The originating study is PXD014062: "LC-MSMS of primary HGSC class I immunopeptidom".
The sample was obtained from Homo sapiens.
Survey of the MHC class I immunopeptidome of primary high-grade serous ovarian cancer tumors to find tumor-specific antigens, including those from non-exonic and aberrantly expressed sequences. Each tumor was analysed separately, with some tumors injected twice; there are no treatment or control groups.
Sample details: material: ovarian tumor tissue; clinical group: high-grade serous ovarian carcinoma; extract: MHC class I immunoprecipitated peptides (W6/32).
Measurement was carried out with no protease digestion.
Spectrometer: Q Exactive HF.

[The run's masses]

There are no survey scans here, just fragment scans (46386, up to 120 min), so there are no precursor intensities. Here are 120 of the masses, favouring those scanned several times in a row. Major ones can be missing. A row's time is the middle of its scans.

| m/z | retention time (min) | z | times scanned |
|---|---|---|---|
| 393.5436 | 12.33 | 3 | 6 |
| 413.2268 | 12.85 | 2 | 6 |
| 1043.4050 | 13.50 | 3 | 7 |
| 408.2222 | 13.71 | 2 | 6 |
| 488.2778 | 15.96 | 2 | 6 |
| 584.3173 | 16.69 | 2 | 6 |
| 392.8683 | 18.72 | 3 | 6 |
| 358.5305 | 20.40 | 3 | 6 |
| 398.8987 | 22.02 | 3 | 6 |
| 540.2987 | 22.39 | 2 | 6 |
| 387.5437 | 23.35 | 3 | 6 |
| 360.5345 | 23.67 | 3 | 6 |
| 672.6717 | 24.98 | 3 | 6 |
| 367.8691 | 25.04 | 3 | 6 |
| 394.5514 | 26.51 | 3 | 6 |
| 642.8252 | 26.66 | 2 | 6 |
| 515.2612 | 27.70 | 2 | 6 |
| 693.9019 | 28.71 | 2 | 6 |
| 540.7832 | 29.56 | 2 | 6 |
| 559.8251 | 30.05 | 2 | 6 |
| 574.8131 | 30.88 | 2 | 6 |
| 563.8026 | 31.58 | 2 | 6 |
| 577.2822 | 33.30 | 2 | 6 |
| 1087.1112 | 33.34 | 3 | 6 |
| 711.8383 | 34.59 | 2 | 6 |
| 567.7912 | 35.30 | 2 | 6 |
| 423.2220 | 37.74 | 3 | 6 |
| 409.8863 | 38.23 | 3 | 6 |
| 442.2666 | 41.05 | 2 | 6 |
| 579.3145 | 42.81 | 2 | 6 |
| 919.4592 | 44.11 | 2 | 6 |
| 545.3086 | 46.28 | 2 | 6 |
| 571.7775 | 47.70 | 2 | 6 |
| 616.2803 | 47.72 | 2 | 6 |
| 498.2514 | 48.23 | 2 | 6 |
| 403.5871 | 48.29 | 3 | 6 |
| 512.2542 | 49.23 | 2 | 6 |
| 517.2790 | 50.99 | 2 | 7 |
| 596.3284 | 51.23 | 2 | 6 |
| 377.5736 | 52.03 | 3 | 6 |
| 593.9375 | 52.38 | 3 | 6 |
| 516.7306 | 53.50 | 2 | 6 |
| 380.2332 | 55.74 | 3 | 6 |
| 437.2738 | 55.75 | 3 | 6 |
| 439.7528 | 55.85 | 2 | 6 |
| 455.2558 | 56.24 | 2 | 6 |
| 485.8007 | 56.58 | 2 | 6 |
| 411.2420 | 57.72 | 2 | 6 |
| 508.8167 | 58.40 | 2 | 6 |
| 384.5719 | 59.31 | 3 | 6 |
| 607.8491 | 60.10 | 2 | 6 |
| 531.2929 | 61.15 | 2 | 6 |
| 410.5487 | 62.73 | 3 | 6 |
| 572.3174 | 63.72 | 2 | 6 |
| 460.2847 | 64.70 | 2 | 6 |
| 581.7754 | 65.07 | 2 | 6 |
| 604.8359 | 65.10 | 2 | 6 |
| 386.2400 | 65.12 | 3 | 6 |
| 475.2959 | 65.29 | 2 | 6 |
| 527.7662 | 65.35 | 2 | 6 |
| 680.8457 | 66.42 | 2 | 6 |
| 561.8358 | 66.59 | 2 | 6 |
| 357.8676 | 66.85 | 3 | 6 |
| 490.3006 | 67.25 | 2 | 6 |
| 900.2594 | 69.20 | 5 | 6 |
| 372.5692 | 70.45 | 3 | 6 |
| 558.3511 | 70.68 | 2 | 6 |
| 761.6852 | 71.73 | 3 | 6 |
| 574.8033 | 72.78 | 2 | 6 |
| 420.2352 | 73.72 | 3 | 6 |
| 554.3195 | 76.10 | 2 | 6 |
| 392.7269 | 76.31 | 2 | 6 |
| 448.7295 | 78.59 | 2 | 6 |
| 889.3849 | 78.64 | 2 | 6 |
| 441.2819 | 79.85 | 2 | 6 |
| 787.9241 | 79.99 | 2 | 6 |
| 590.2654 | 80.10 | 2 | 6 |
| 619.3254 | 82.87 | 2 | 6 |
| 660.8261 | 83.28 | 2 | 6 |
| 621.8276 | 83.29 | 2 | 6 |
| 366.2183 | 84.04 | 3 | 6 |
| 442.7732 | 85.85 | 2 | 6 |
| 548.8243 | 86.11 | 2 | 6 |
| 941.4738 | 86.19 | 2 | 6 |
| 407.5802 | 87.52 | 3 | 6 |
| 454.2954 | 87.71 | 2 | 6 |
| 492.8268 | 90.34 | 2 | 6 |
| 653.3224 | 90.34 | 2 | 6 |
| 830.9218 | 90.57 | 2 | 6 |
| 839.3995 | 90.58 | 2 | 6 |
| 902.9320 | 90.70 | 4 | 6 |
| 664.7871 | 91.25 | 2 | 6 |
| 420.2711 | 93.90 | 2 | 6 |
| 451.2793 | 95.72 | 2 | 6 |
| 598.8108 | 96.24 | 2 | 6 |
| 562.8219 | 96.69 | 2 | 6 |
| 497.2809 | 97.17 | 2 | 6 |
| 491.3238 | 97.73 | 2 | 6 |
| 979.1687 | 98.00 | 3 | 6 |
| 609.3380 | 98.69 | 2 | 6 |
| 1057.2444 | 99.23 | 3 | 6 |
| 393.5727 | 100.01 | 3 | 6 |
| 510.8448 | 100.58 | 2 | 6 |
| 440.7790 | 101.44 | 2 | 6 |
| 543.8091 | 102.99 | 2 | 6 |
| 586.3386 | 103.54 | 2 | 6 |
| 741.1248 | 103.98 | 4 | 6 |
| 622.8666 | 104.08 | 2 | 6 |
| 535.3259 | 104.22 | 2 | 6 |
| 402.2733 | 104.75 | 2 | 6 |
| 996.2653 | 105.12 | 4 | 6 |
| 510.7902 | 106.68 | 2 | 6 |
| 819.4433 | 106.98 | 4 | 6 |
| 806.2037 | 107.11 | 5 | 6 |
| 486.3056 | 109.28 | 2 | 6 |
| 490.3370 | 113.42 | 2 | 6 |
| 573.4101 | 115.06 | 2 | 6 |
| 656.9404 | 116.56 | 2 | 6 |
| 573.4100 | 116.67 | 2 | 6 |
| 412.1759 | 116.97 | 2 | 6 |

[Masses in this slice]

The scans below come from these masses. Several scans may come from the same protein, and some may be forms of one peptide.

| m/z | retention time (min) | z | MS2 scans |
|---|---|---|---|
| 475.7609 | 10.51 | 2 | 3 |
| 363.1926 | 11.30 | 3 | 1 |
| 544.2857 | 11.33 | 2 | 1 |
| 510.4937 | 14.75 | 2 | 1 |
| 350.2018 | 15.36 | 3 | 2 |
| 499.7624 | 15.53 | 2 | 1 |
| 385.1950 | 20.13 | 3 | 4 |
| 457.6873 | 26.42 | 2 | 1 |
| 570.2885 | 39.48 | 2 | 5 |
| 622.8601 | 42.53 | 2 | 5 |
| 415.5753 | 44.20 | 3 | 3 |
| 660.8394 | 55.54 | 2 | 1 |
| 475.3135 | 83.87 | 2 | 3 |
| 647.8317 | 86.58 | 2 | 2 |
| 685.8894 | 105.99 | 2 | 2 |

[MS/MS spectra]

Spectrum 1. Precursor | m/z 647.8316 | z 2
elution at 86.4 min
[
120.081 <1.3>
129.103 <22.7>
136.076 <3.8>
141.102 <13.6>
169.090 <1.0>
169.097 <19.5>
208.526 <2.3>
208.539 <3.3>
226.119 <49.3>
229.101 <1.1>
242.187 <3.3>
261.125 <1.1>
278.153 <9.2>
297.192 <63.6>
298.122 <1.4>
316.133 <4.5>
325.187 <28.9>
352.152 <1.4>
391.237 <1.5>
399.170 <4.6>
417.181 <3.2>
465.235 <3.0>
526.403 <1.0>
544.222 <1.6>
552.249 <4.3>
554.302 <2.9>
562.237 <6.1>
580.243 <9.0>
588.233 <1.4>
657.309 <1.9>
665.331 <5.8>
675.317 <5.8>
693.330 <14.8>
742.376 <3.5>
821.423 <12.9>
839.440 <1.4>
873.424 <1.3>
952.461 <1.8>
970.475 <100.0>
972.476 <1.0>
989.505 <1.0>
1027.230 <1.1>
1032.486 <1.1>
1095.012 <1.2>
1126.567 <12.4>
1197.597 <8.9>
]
ID: PAGVPMSTYLKM (99%)
From: Ubiquinol-cytochrome c reductase complex assembly factor 6 (UQCC6, Q69YU5)
Ion assignments: 278.153 (y2); 391.237 (y3); 554.302 (y4); 742.376 (y6); 873.424 (y7); 970.475 (y8); 1126.567 (y10); 1197.597 (y11); 169.097 (b2); 226.119 (b3); 325.187 (b4); 261.125 (y2-NH3); 952.461 (y8-H2O); 141.102 (a2); 297.192 (a4); 229.101 (internal PM); 242.187 (internal LK); 298.122 (internal PMS-H2O); 316.133 (internal PMS); 352.152 (internal STY); 417.181 (internal PMST); 465.235 (internal STYL); 580.243 (internal PMSTY); 693.330 (internal PMSTYL); 136.076 (imm Y)

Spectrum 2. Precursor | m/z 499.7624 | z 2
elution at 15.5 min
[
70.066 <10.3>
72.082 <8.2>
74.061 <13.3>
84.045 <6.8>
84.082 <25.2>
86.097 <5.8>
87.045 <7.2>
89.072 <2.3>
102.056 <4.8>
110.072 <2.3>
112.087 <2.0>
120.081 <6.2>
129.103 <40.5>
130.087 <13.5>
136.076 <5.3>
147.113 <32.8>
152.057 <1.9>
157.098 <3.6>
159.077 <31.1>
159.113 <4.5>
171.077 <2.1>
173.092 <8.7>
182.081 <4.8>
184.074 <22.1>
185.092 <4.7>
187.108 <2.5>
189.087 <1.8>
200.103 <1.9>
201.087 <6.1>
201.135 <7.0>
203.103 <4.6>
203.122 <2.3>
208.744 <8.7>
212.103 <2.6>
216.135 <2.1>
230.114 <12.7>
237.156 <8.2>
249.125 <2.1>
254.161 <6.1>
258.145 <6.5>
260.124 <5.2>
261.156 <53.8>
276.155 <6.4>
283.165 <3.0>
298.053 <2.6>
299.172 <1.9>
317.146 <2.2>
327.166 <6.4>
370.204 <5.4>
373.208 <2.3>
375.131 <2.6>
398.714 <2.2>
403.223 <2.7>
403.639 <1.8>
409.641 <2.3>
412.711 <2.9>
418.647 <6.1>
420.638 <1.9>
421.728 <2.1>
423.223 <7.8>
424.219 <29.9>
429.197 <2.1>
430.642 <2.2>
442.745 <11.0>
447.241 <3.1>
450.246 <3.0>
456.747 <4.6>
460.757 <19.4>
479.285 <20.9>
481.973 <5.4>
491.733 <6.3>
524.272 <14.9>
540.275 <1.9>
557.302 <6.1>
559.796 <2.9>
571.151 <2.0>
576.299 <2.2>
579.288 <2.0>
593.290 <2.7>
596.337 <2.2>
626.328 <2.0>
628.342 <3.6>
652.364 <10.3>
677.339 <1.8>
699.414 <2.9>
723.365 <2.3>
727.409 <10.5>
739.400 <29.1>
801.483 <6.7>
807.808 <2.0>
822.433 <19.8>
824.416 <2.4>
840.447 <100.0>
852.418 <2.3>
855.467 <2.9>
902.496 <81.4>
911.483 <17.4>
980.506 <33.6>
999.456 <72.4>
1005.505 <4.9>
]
ID: SATSKTFEK (99%)
From: Histone-lysine N-methyltransferase ASH1L (ASH1L, Q9NR48)
Ion assignments: 147.113 (y1); 276.155 (y2); 423.223 (y3); 524.272 (y4); 652.364 (y5); 739.400 (y6); 370.204 (y6++); 840.447 (y7); 911.483 (y8); 159.077 (b2); 260.124 (b3); 576.299 (b6); 723.365 (b7); 852.418 (b8); 129.103 (y1-H2O); 130.087 (y1-NH3); 258.145 (y2-H2O); 822.433 (y7-H2O); 447.241 (y8-H2O++); 824.416 (a8); 74.061 (imm T); 84.045 (imm E-H2O); 84.082 (imm K-NH3); 102.056 (imm E); 120.081 (imm F)

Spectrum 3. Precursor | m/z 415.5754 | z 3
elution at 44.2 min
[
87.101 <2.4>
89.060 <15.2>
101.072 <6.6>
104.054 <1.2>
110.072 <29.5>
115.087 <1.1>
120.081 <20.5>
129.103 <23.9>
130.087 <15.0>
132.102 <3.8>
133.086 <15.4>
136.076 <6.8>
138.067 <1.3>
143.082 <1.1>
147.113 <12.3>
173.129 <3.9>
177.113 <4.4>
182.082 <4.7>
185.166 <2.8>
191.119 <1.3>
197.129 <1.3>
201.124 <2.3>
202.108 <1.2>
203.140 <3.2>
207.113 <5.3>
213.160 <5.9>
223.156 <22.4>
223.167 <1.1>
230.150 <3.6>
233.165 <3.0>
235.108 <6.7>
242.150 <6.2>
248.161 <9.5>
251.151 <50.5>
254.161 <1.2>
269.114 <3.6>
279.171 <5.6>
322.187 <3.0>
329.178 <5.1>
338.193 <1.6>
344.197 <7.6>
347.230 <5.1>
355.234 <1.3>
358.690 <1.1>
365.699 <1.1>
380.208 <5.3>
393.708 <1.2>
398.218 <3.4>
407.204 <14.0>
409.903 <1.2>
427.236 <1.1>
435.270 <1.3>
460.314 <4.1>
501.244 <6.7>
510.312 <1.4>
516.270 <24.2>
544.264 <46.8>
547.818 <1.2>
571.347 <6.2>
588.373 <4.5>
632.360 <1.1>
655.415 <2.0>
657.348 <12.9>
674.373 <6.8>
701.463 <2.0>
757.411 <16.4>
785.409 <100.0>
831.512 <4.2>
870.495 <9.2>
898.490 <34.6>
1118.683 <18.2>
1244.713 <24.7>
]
ID: RSYHLQIVTK (99%)
From: Indoleamine 2,3-dioxygenase 1 (IDO1, P14902)
Ion assignments: 147.113 (y1); 248.161 (y2); 347.230 (y3); 460.314 (y4); 588.373 (y5); 701.463 (y6); 407.204 (b3); 544.264 (b4); 657.348 (b5); 329.178 (b5++); 785.409 (b6); 898.490 (b7); 129.103 (y1-H2O); 130.087 (y1-NH3); 230.150 (y2-H2O); 571.347 (y5-NH3); 516.270 (a4); 757.411 (a6); 870.495 (a7); 409.903 (precursor-NH3+++); 1244.713 (precursor); 173.129 (internal VT-CO); 185.166 (internal IV-CO); 201.124 (internal VT); 213.160 (internal IV); 223.156 (internal HL-CO); 242.150 (internal LQ); 251.151 (internal HL); 355.234 (internal LQI); 501.244 (internal SYHL); 101.072 (imm Q); 110.072 (imm H); 136.076 (imm Y)

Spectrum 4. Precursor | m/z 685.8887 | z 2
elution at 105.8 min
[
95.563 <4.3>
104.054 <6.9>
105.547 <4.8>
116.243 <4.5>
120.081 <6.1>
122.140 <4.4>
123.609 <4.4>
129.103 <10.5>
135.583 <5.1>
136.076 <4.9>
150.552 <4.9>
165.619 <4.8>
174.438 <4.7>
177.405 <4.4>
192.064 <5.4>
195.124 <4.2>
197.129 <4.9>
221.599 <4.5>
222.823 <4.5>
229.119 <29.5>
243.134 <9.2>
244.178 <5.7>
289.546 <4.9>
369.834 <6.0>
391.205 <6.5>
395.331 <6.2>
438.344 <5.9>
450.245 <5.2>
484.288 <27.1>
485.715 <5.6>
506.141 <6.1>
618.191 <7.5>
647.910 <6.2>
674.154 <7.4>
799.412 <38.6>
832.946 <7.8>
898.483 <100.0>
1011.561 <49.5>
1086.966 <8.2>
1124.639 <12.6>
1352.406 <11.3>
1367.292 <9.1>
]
ID: none found

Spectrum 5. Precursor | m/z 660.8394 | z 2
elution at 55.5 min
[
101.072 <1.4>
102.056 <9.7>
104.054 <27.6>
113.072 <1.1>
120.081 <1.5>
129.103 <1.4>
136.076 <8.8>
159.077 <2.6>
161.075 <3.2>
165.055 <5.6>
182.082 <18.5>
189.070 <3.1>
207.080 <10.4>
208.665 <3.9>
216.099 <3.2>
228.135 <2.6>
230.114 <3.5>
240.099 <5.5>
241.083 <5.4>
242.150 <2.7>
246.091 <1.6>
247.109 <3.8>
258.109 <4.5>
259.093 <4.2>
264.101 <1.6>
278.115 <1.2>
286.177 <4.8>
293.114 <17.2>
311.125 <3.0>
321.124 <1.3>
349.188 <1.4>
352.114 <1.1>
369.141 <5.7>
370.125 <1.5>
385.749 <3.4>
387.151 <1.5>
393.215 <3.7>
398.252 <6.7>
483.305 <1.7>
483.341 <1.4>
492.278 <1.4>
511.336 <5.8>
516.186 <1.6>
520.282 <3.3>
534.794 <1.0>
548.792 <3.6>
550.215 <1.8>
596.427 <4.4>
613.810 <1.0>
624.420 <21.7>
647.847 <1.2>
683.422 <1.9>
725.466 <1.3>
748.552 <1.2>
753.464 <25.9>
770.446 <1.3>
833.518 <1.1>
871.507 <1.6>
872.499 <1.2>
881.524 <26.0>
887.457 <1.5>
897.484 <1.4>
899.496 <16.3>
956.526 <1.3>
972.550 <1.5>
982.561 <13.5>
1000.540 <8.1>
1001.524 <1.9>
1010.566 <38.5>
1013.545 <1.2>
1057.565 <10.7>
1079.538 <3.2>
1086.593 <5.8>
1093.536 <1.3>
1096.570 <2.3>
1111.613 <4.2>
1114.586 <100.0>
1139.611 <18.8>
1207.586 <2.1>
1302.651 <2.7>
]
ID: IQRLIEQEEY (90%)
From: Structural maintenance of chromosomes protein 4 (SMC4, Q9NTJ3)
Ion assignments: 182.082 (y1); 311.125 (y2); 1079.538 (y8); 242.150 (b2); 398.252 (b3); 511.336 (b4); 624.420 (b5); 753.464 (b6); 881.524 (b7); 1010.566 (b8); 1139.611 (b9); 293.114 (y2-H2O); 550.215 (y4-H2O); 483.341 (a4); 596.427 (a5); 725.466 (a6); 1111.613 (a9); 369.141 (internal EQE-H2O); 387.151 (internal EQE); 101.072 (imm Q); 102.056 (imm E); 136.076 (imm Y)

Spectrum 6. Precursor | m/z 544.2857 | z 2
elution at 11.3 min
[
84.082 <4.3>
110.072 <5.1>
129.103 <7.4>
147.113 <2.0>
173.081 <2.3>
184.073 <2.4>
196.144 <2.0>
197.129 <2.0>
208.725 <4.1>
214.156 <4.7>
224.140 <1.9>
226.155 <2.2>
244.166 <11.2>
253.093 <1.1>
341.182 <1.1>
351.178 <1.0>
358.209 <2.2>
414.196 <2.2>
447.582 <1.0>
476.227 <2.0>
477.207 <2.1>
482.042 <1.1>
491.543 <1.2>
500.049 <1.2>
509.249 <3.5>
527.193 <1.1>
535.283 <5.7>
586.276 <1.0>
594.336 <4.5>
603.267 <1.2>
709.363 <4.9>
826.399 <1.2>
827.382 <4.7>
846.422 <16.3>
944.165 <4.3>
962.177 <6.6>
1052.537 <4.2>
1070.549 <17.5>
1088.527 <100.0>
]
ID: QIHDHVNPK (99%)
From: Indoleamine 2,3-dioxygenase 1 (IDO1, P14902)
Ion assignments: 147.113 (y1); 244.166 (y2); 358.209 (y3); 594.336 (y5); 709.363 (y6); 846.422 (y7); 129.103 (y1-H2O); 226.155 (y2-H2O); 341.182 (y3-NH3); 224.140 (b2-H2O); 476.227 (b4-H2O); 477.207 (b4-NH3); 826.399 (b7-H2O); 827.382 (b7-NH3); 414.196 (b7-NH3++); 214.156 (a2); 535.283 (precursor-H2O++); 351.178 (internal HVN); 84.082 (imm K-NH3); 110.072 (imm H)

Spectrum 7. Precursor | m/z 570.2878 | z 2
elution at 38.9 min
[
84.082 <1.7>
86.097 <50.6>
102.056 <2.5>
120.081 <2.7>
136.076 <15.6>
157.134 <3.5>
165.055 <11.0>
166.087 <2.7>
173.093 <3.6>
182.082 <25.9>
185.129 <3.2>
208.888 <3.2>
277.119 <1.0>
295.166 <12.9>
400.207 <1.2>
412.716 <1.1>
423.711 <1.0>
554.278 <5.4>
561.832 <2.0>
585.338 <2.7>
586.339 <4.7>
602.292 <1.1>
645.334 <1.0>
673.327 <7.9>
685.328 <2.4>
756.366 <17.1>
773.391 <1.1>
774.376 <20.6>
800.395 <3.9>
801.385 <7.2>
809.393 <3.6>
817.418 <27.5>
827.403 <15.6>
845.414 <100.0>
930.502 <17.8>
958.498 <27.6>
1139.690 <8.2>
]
ID: AQRSTETALY (90%)
From: Peptidyl-prolyl cis-trans isomerase FKBP8 (FKBP8, Q14318)
Ion assignments: 182.082 (y1); 295.166 (y2); 673.327 (b6); 774.376 (b7); 845.414 (b8); 958.498 (b9); 756.366 (b7-H2O); 827.403 (b8-H2O); 645.334 (a6); 817.418 (a8); 930.502 (a9); 157.134 (internal AL-CO); 173.093 (internal TA); 185.129 (internal AL); 86.097 (imm L/I); 102.056 (imm E); 136.076 (imm Y)

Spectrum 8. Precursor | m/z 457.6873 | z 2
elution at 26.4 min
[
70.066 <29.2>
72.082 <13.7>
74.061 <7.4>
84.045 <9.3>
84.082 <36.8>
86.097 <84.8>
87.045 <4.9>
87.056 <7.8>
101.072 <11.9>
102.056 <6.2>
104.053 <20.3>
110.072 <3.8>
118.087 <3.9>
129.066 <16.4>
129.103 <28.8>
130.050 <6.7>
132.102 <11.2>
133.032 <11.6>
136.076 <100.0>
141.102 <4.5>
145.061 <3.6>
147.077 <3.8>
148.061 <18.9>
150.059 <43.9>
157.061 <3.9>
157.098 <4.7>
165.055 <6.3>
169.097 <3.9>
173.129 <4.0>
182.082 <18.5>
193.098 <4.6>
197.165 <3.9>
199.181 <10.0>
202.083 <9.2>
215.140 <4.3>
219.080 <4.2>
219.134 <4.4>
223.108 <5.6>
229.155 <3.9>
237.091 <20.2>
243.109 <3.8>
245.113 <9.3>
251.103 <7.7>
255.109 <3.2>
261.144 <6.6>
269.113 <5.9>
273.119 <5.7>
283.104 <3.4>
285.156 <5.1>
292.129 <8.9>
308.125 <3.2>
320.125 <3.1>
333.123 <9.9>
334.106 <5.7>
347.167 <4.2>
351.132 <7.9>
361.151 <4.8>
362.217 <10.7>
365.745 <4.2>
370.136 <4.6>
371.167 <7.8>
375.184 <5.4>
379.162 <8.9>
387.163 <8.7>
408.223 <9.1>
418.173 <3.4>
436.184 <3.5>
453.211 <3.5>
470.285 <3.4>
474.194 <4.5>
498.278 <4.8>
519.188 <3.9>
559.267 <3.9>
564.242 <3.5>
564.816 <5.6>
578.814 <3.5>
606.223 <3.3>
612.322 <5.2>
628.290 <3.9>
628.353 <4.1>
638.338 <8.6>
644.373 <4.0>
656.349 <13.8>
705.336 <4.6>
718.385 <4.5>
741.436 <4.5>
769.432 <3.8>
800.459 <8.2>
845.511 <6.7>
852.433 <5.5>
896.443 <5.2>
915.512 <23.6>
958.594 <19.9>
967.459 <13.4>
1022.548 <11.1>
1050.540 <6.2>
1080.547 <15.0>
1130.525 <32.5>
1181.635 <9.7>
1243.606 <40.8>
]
ID: AGYSGQNSM (99%)
From: Heterogeneous nuclear ribonucleoprotein F (HNRNPF, P52597)
Ion assignments: 150.059 (y1); 237.091 (y2); 351.132 (y3); 129.066 (b2); 292.129 (b3); 379.162 (b4); 436.184 (b5); 564.242 (b6); 219.080 (y2-H2O); 333.123 (y3-H2O); 334.106 (y3-NH3); 519.188 (y5-NH3); 606.223 (y6-NH3); 361.151 (b4-H2O); 418.173 (b5-H2O); 101.072 (a2); 255.109 (internal SGQ-H2O); 273.119 (internal SGQ); 308.125 (internal GYS); 387.163 (internal SGQN); 84.045 (imm Q-NH3); 87.056 (imm N); 104.053 (imm M); 136.076 (imm Y)

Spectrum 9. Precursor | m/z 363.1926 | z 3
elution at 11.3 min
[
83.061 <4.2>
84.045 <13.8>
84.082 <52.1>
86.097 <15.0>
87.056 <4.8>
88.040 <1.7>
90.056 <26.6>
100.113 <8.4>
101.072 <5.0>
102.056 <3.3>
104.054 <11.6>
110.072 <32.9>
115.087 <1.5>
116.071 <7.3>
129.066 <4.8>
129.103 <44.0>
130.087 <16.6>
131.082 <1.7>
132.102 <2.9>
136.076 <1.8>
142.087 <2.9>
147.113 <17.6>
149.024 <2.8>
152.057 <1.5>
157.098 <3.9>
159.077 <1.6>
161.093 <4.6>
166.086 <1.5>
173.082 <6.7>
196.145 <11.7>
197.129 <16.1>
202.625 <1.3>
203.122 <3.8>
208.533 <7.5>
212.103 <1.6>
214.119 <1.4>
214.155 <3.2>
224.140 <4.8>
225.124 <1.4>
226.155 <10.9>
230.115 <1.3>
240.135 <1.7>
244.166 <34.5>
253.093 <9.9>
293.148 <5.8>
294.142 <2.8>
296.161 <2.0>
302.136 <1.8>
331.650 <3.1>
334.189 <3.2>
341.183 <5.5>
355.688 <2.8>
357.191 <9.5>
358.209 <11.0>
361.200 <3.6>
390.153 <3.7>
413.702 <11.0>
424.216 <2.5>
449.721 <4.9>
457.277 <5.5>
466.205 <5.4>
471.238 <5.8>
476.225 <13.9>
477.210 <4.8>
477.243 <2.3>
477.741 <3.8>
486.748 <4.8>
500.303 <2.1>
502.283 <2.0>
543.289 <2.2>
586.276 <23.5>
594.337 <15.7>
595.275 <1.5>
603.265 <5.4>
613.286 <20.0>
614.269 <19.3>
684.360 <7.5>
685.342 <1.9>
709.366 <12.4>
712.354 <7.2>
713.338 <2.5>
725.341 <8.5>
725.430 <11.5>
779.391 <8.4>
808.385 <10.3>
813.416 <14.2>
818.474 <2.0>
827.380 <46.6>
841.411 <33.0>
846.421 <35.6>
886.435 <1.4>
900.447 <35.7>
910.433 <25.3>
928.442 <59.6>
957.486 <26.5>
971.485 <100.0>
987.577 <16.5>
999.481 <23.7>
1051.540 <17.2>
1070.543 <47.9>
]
The same neutral mass as scan 6, in a different charge state and at about the same time. The peaks in common include scan 6's y1, y2, y3, y5, y6 and y7.
ID: QIHDHVNPK (99%)
From: Indoleamine 2,3-dioxygenase 1 (IDO1, P14902)
Ion assignments: 147.113 (y1); 244.166 (y2); 358.209 (y3); 457.277 (y4); 594.337 (y5); 709.366 (y6); 846.421 (y7); 471.238 (b8++); 129.103 (y1-H2O); 130.087 (y1-NH3); 226.155 (y2-H2O); 341.183 (y3-NH3); 224.140 (b2-H2O); 225.124 (b2-NH3); 361.200 (b3-H2O); 476.225 (b4-H2O); 477.210 (b4-NH3); 613.286 (b5-H2O); 614.269 (b5-NH3); 712.354 (b6-H2O); 713.338 (b6-NH3); 827.380 (b7-NH3); 413.702 (b7-H2O++); 101.072 (a1); 214.155 (a2); 357.191 (precursor-H2O+++); 390.153 (internal HDH); 466.205 (internal DHVN); 84.045 (imm Q-NH3); 84.082 (imm K-NH3); 86.097 (imm L/I); 87.056 (imm N); 88.040 (imm D); 110.072 (imm H)

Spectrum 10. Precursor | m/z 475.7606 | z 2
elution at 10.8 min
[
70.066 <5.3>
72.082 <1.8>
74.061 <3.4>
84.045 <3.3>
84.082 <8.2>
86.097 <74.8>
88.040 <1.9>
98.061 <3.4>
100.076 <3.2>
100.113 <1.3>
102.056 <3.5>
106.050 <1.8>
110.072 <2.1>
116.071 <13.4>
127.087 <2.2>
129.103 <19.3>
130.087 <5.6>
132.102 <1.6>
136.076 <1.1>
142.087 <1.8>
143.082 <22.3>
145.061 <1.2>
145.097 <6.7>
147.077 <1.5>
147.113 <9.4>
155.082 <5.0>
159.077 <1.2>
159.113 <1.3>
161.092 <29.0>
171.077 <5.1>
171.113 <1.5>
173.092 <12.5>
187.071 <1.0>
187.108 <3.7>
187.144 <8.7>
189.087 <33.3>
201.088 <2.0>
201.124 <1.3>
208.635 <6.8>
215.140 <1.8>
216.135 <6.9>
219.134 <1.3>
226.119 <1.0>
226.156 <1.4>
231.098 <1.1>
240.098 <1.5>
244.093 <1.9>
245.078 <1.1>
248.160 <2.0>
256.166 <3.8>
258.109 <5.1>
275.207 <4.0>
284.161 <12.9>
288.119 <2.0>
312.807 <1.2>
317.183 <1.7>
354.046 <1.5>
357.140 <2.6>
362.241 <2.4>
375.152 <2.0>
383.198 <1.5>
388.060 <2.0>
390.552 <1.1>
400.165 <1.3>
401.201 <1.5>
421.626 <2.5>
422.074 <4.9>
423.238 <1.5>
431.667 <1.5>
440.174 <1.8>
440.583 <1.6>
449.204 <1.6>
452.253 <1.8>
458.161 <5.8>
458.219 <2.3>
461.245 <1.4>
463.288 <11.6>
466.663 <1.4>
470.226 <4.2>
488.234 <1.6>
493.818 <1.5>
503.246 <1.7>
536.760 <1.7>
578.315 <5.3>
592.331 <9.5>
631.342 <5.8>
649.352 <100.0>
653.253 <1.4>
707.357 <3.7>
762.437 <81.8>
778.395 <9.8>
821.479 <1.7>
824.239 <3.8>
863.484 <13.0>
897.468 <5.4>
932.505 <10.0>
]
ID: STIGETSKK (99%)
From: Probable RNA-binding protein 23 (RBM23, Q86U06)
Ion assignments: 147.113 (y1); 275.207 (y2); 362.241 (y3); 463.288 (y4); 592.331 (y5); 649.352 (y6); 762.437 (y7); 863.484 (y8); 189.087 (b2); 488.234 (b5); 129.103 (y1-H2O); 130.087 (y1-NH3); 631.342 (y6-H2O); 423.238 (y8-H2O++); 171.077 (b2-H2O); 284.161 (b3-H2O); 470.226 (b5-H2O); 161.092 (a2); 159.077 (internal GE-CO); 171.113 (internal IG); 187.071 (internal GE); 187.144 (internal TI-CO); 215.140 (internal TI); 216.135 (internal SK); 231.098 (internal ET); 288.119 (internal GET); 317.183 (internal TSK); 375.152 (internal GETS); 401.201 (internal TIGE); 74.061 (imm T); 84.045 (imm E-H2O); 84.082 (imm K-NH3); 86.097 (imm L/I); 102.056 (imm E)

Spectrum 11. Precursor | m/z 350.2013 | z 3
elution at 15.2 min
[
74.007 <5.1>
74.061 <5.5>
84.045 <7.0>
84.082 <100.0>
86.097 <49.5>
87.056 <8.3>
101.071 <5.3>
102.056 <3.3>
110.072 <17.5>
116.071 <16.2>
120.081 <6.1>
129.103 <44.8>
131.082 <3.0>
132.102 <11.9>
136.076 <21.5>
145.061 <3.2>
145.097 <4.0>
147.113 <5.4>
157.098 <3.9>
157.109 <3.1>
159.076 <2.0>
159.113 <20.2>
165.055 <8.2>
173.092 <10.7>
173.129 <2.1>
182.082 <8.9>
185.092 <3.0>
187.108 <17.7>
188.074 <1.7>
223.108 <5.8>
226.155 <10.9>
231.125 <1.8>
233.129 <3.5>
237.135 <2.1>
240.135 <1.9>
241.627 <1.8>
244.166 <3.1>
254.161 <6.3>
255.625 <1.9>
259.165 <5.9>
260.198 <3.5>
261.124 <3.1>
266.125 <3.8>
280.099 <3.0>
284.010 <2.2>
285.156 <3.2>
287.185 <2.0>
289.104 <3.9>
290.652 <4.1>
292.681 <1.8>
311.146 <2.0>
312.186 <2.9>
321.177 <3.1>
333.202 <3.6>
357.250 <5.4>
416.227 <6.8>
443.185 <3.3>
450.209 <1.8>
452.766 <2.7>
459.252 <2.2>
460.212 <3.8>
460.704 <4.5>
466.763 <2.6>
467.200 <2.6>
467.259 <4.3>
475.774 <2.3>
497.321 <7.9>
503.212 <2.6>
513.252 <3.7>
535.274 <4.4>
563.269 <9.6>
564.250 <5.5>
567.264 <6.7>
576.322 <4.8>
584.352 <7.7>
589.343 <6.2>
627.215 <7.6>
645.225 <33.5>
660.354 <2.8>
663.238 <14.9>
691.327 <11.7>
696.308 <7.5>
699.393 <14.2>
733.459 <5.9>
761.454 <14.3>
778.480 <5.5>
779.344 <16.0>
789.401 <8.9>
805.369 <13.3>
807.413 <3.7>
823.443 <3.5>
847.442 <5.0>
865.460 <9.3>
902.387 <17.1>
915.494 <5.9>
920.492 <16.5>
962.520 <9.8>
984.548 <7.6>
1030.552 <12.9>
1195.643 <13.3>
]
ID: KPSQHNPKL (99%)
From: Ubiquitin carboxyl-terminal hydrolase 30 (USP30, Q70CQ3)
Ion assignments: 132.102 (y1); 260.198 (y2); 357.250 (y3); 823.443 (y7); 920.492 (y8); 226.155 (b2); 157.098 (b3++); 789.401 (b7); 459.252 (b8++); 84.045 (imm Q-NH3); 84.082 (imm K-NH3); 86.097 (imm L/I); 87.056 (imm N); 101.071 (imm Q); 110.072 (imm H)

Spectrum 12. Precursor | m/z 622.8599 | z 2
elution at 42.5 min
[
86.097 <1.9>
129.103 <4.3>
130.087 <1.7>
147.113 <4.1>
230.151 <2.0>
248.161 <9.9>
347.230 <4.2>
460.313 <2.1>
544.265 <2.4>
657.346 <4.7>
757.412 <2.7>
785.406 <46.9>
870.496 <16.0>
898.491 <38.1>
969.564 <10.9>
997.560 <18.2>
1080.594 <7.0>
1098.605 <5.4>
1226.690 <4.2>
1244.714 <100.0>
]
The same neutral mass as scan 3, at another charge, but 2 min earlier. The peaks in common include that scan's b4, b5, b6, b7, y1, y2, y3 and y4.
ID: RSYHLQIVTK (99%)
From: Indoleamine 2,3-dioxygenase 1 (IDO1, P14902)
Ion assignments: 147.113 (y1); 248.161 (y2); 347.230 (y3); 460.313 (y4); 544.265 (b4); 657.346 (b5); 785.406 (b6); 898.491 (b7); 997.560 (b8); 1098.605 (b9); 129.103 (y1-H2O); 130.087 (y1-NH3); 230.151 (y2-H2O); 1080.594 (b9-H2O); 757.412 (a6); 870.496 (a7); 969.564 (a8); 1244.714 (precursor); 86.097 (imm L/I)

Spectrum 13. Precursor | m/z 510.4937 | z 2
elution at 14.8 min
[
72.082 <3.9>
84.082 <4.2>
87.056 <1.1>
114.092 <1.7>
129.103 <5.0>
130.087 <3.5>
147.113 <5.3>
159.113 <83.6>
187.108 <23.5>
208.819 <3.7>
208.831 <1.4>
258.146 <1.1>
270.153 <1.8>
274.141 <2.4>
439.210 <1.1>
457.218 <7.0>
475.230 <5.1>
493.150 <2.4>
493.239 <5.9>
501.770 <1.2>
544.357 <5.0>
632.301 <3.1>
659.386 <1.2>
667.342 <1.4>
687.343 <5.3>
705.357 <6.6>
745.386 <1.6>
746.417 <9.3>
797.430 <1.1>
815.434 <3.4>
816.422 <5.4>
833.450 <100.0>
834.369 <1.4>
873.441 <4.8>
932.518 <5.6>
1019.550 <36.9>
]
ID: unassigned
Seems to contain ions of: SVSSDRIQK/2 at m/z 510.28, with 147.113 (y1); 187.108 (b2); 274.141 (b3); 544.357 (y4); 632.301 (b6); 659.386 (y5); 745.386 (b7); 746.417 (y6); 833.450 (y7); 873.441 (b8); 932.518 (y8)

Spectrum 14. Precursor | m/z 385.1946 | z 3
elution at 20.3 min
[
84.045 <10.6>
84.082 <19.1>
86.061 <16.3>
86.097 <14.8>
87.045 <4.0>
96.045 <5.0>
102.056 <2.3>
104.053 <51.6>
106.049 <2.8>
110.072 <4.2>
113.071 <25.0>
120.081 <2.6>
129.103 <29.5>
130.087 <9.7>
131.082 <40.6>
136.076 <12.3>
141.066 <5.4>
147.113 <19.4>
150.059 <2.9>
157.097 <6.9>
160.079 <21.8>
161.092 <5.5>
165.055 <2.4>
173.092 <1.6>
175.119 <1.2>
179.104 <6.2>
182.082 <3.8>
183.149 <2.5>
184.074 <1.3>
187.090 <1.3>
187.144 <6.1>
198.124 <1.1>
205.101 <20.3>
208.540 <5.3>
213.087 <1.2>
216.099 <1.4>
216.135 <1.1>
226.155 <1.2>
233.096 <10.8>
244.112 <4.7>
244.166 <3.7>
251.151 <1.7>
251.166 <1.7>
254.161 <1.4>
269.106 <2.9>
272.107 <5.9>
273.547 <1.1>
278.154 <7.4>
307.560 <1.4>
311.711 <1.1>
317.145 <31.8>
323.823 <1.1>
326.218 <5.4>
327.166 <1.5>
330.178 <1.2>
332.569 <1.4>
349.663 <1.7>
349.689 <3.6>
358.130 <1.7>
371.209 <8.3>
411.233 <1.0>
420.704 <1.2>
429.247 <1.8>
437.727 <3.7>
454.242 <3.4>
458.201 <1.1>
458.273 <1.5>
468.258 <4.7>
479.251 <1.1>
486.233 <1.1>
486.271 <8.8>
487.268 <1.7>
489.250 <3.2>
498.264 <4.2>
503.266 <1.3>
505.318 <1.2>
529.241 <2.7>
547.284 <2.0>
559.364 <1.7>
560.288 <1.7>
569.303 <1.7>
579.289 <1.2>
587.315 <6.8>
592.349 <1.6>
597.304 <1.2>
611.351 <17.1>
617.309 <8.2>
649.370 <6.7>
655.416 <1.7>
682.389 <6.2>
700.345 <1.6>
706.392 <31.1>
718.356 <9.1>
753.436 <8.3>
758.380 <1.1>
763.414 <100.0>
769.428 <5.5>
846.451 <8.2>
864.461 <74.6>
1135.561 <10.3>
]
ID: GTMTGGGSKVMK (99%)
From: Structural maintenance of chromosomes protein 4 (SMC4, Q9NTJ3)
Ion assignments: 147.113 (y1); 278.154 (y2); 505.318 (y4); 592.349 (y5); 649.370 (y6); 706.392 (y7); 763.414 (y8); 864.461 (y9); 129.103 (y1-H2O); 130.087 (y1-NH3); 846.451 (y9-H2O); 489.250 (y10-H2O++); 141.066 (b2-H2O); 272.107 (b3-H2O); 131.082 (a2); 198.124 (internal SK-H2O); 205.101 (internal TM-CO); 216.099 (internal TGG); 216.135 (internal SK); 233.096 (internal TM); 330.178 (internal GGSK); 84.082 (imm K-NH3); 104.053 (imm M)

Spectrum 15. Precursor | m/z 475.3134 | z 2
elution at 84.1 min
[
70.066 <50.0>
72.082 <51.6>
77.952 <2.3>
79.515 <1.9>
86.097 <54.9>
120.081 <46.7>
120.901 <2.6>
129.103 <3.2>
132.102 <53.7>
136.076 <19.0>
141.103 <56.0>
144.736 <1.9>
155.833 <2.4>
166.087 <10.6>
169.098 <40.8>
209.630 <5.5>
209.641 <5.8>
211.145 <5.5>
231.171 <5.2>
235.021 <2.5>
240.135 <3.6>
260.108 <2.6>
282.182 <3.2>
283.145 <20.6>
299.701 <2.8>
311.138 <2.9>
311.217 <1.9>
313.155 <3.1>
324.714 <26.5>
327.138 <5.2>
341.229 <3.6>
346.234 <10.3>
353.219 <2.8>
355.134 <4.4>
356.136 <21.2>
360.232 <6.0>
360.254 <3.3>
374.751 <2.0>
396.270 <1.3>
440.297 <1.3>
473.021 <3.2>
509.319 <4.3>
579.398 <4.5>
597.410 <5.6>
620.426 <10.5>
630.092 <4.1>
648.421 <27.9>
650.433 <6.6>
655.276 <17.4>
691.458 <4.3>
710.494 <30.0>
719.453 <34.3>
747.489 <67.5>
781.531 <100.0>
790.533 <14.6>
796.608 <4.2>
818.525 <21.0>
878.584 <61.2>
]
ID: APALRPLVI (85%); alternatively PAALRPLVL (10%)
From: CCAAT/enhancer-binding protein alpha (CEBPA, P49715)
Ion assignments under the best match: 132.102 (y1); 231.171 (y2); 597.410 (y5); 710.494 (y6); 781.531 (y7); 878.584 (y8); 169.098 (b2); 240.135 (b3); 353.219 (b4); 509.319 (b5); 719.453 (b7); 360.232 (b7++); 818.525 (b8); 141.103 (a2); 691.458 (a7); 790.533 (a8); 211.145 (internal PL); 282.182 (internal PAL); 341.229 (internal ALR); 648.421 (internal PALRPL); 70.066 (imm P); 72.082 (imm V); 86.097 (imm L/I)

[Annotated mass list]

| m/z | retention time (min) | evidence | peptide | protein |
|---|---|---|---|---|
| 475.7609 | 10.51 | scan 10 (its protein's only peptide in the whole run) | STIGETSKK | RBM23 (rests on one peptide) |
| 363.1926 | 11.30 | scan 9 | QIHDHVNPK | IDO1 |
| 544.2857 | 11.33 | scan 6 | QIHDHVNPK | IDO1 |
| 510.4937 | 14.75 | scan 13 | unlabelled | - |
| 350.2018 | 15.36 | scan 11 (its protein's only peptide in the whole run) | KPSQHNPKL | USP30 (rests on one peptide) |
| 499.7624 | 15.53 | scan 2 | SATSKTFEK | ASH1L |
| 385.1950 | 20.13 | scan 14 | GTMTGGGSKVMK | SMC4 |
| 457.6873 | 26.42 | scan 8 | AGYSGQNSM | HNRNPF |
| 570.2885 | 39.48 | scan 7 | AQRSTETALY | FKBP8 |
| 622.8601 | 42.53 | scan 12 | RSYHLQIVTK | IDO1 |
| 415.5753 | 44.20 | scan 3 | RSYHLQIVTK | IDO1 |
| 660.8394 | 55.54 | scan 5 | IQRLIEQEEY | SMC4 |
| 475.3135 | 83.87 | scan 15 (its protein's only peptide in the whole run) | APALRPLVI | CEBPA (rests on one peptide) |
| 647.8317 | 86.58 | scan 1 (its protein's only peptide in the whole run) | PAGVPMSTYLKM | UQCC6 (rests on one peptide) |
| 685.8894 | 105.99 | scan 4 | unlabelled | - |

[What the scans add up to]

- Scans 3, 6, 9 and 12: 2 peptides of Indoleamine 2,3-dioxygenase 1 (IDO1, P14902). These scans cover residues 216-224 and 343-352 of its 403 residues.
- Scans 5 and 14: 2 peptides of Structural maintenance of chromosomes protein 4 (SMC4, Q9NTJ3). These scans cover residues 749-760 and 825-834 of its 1288 residues.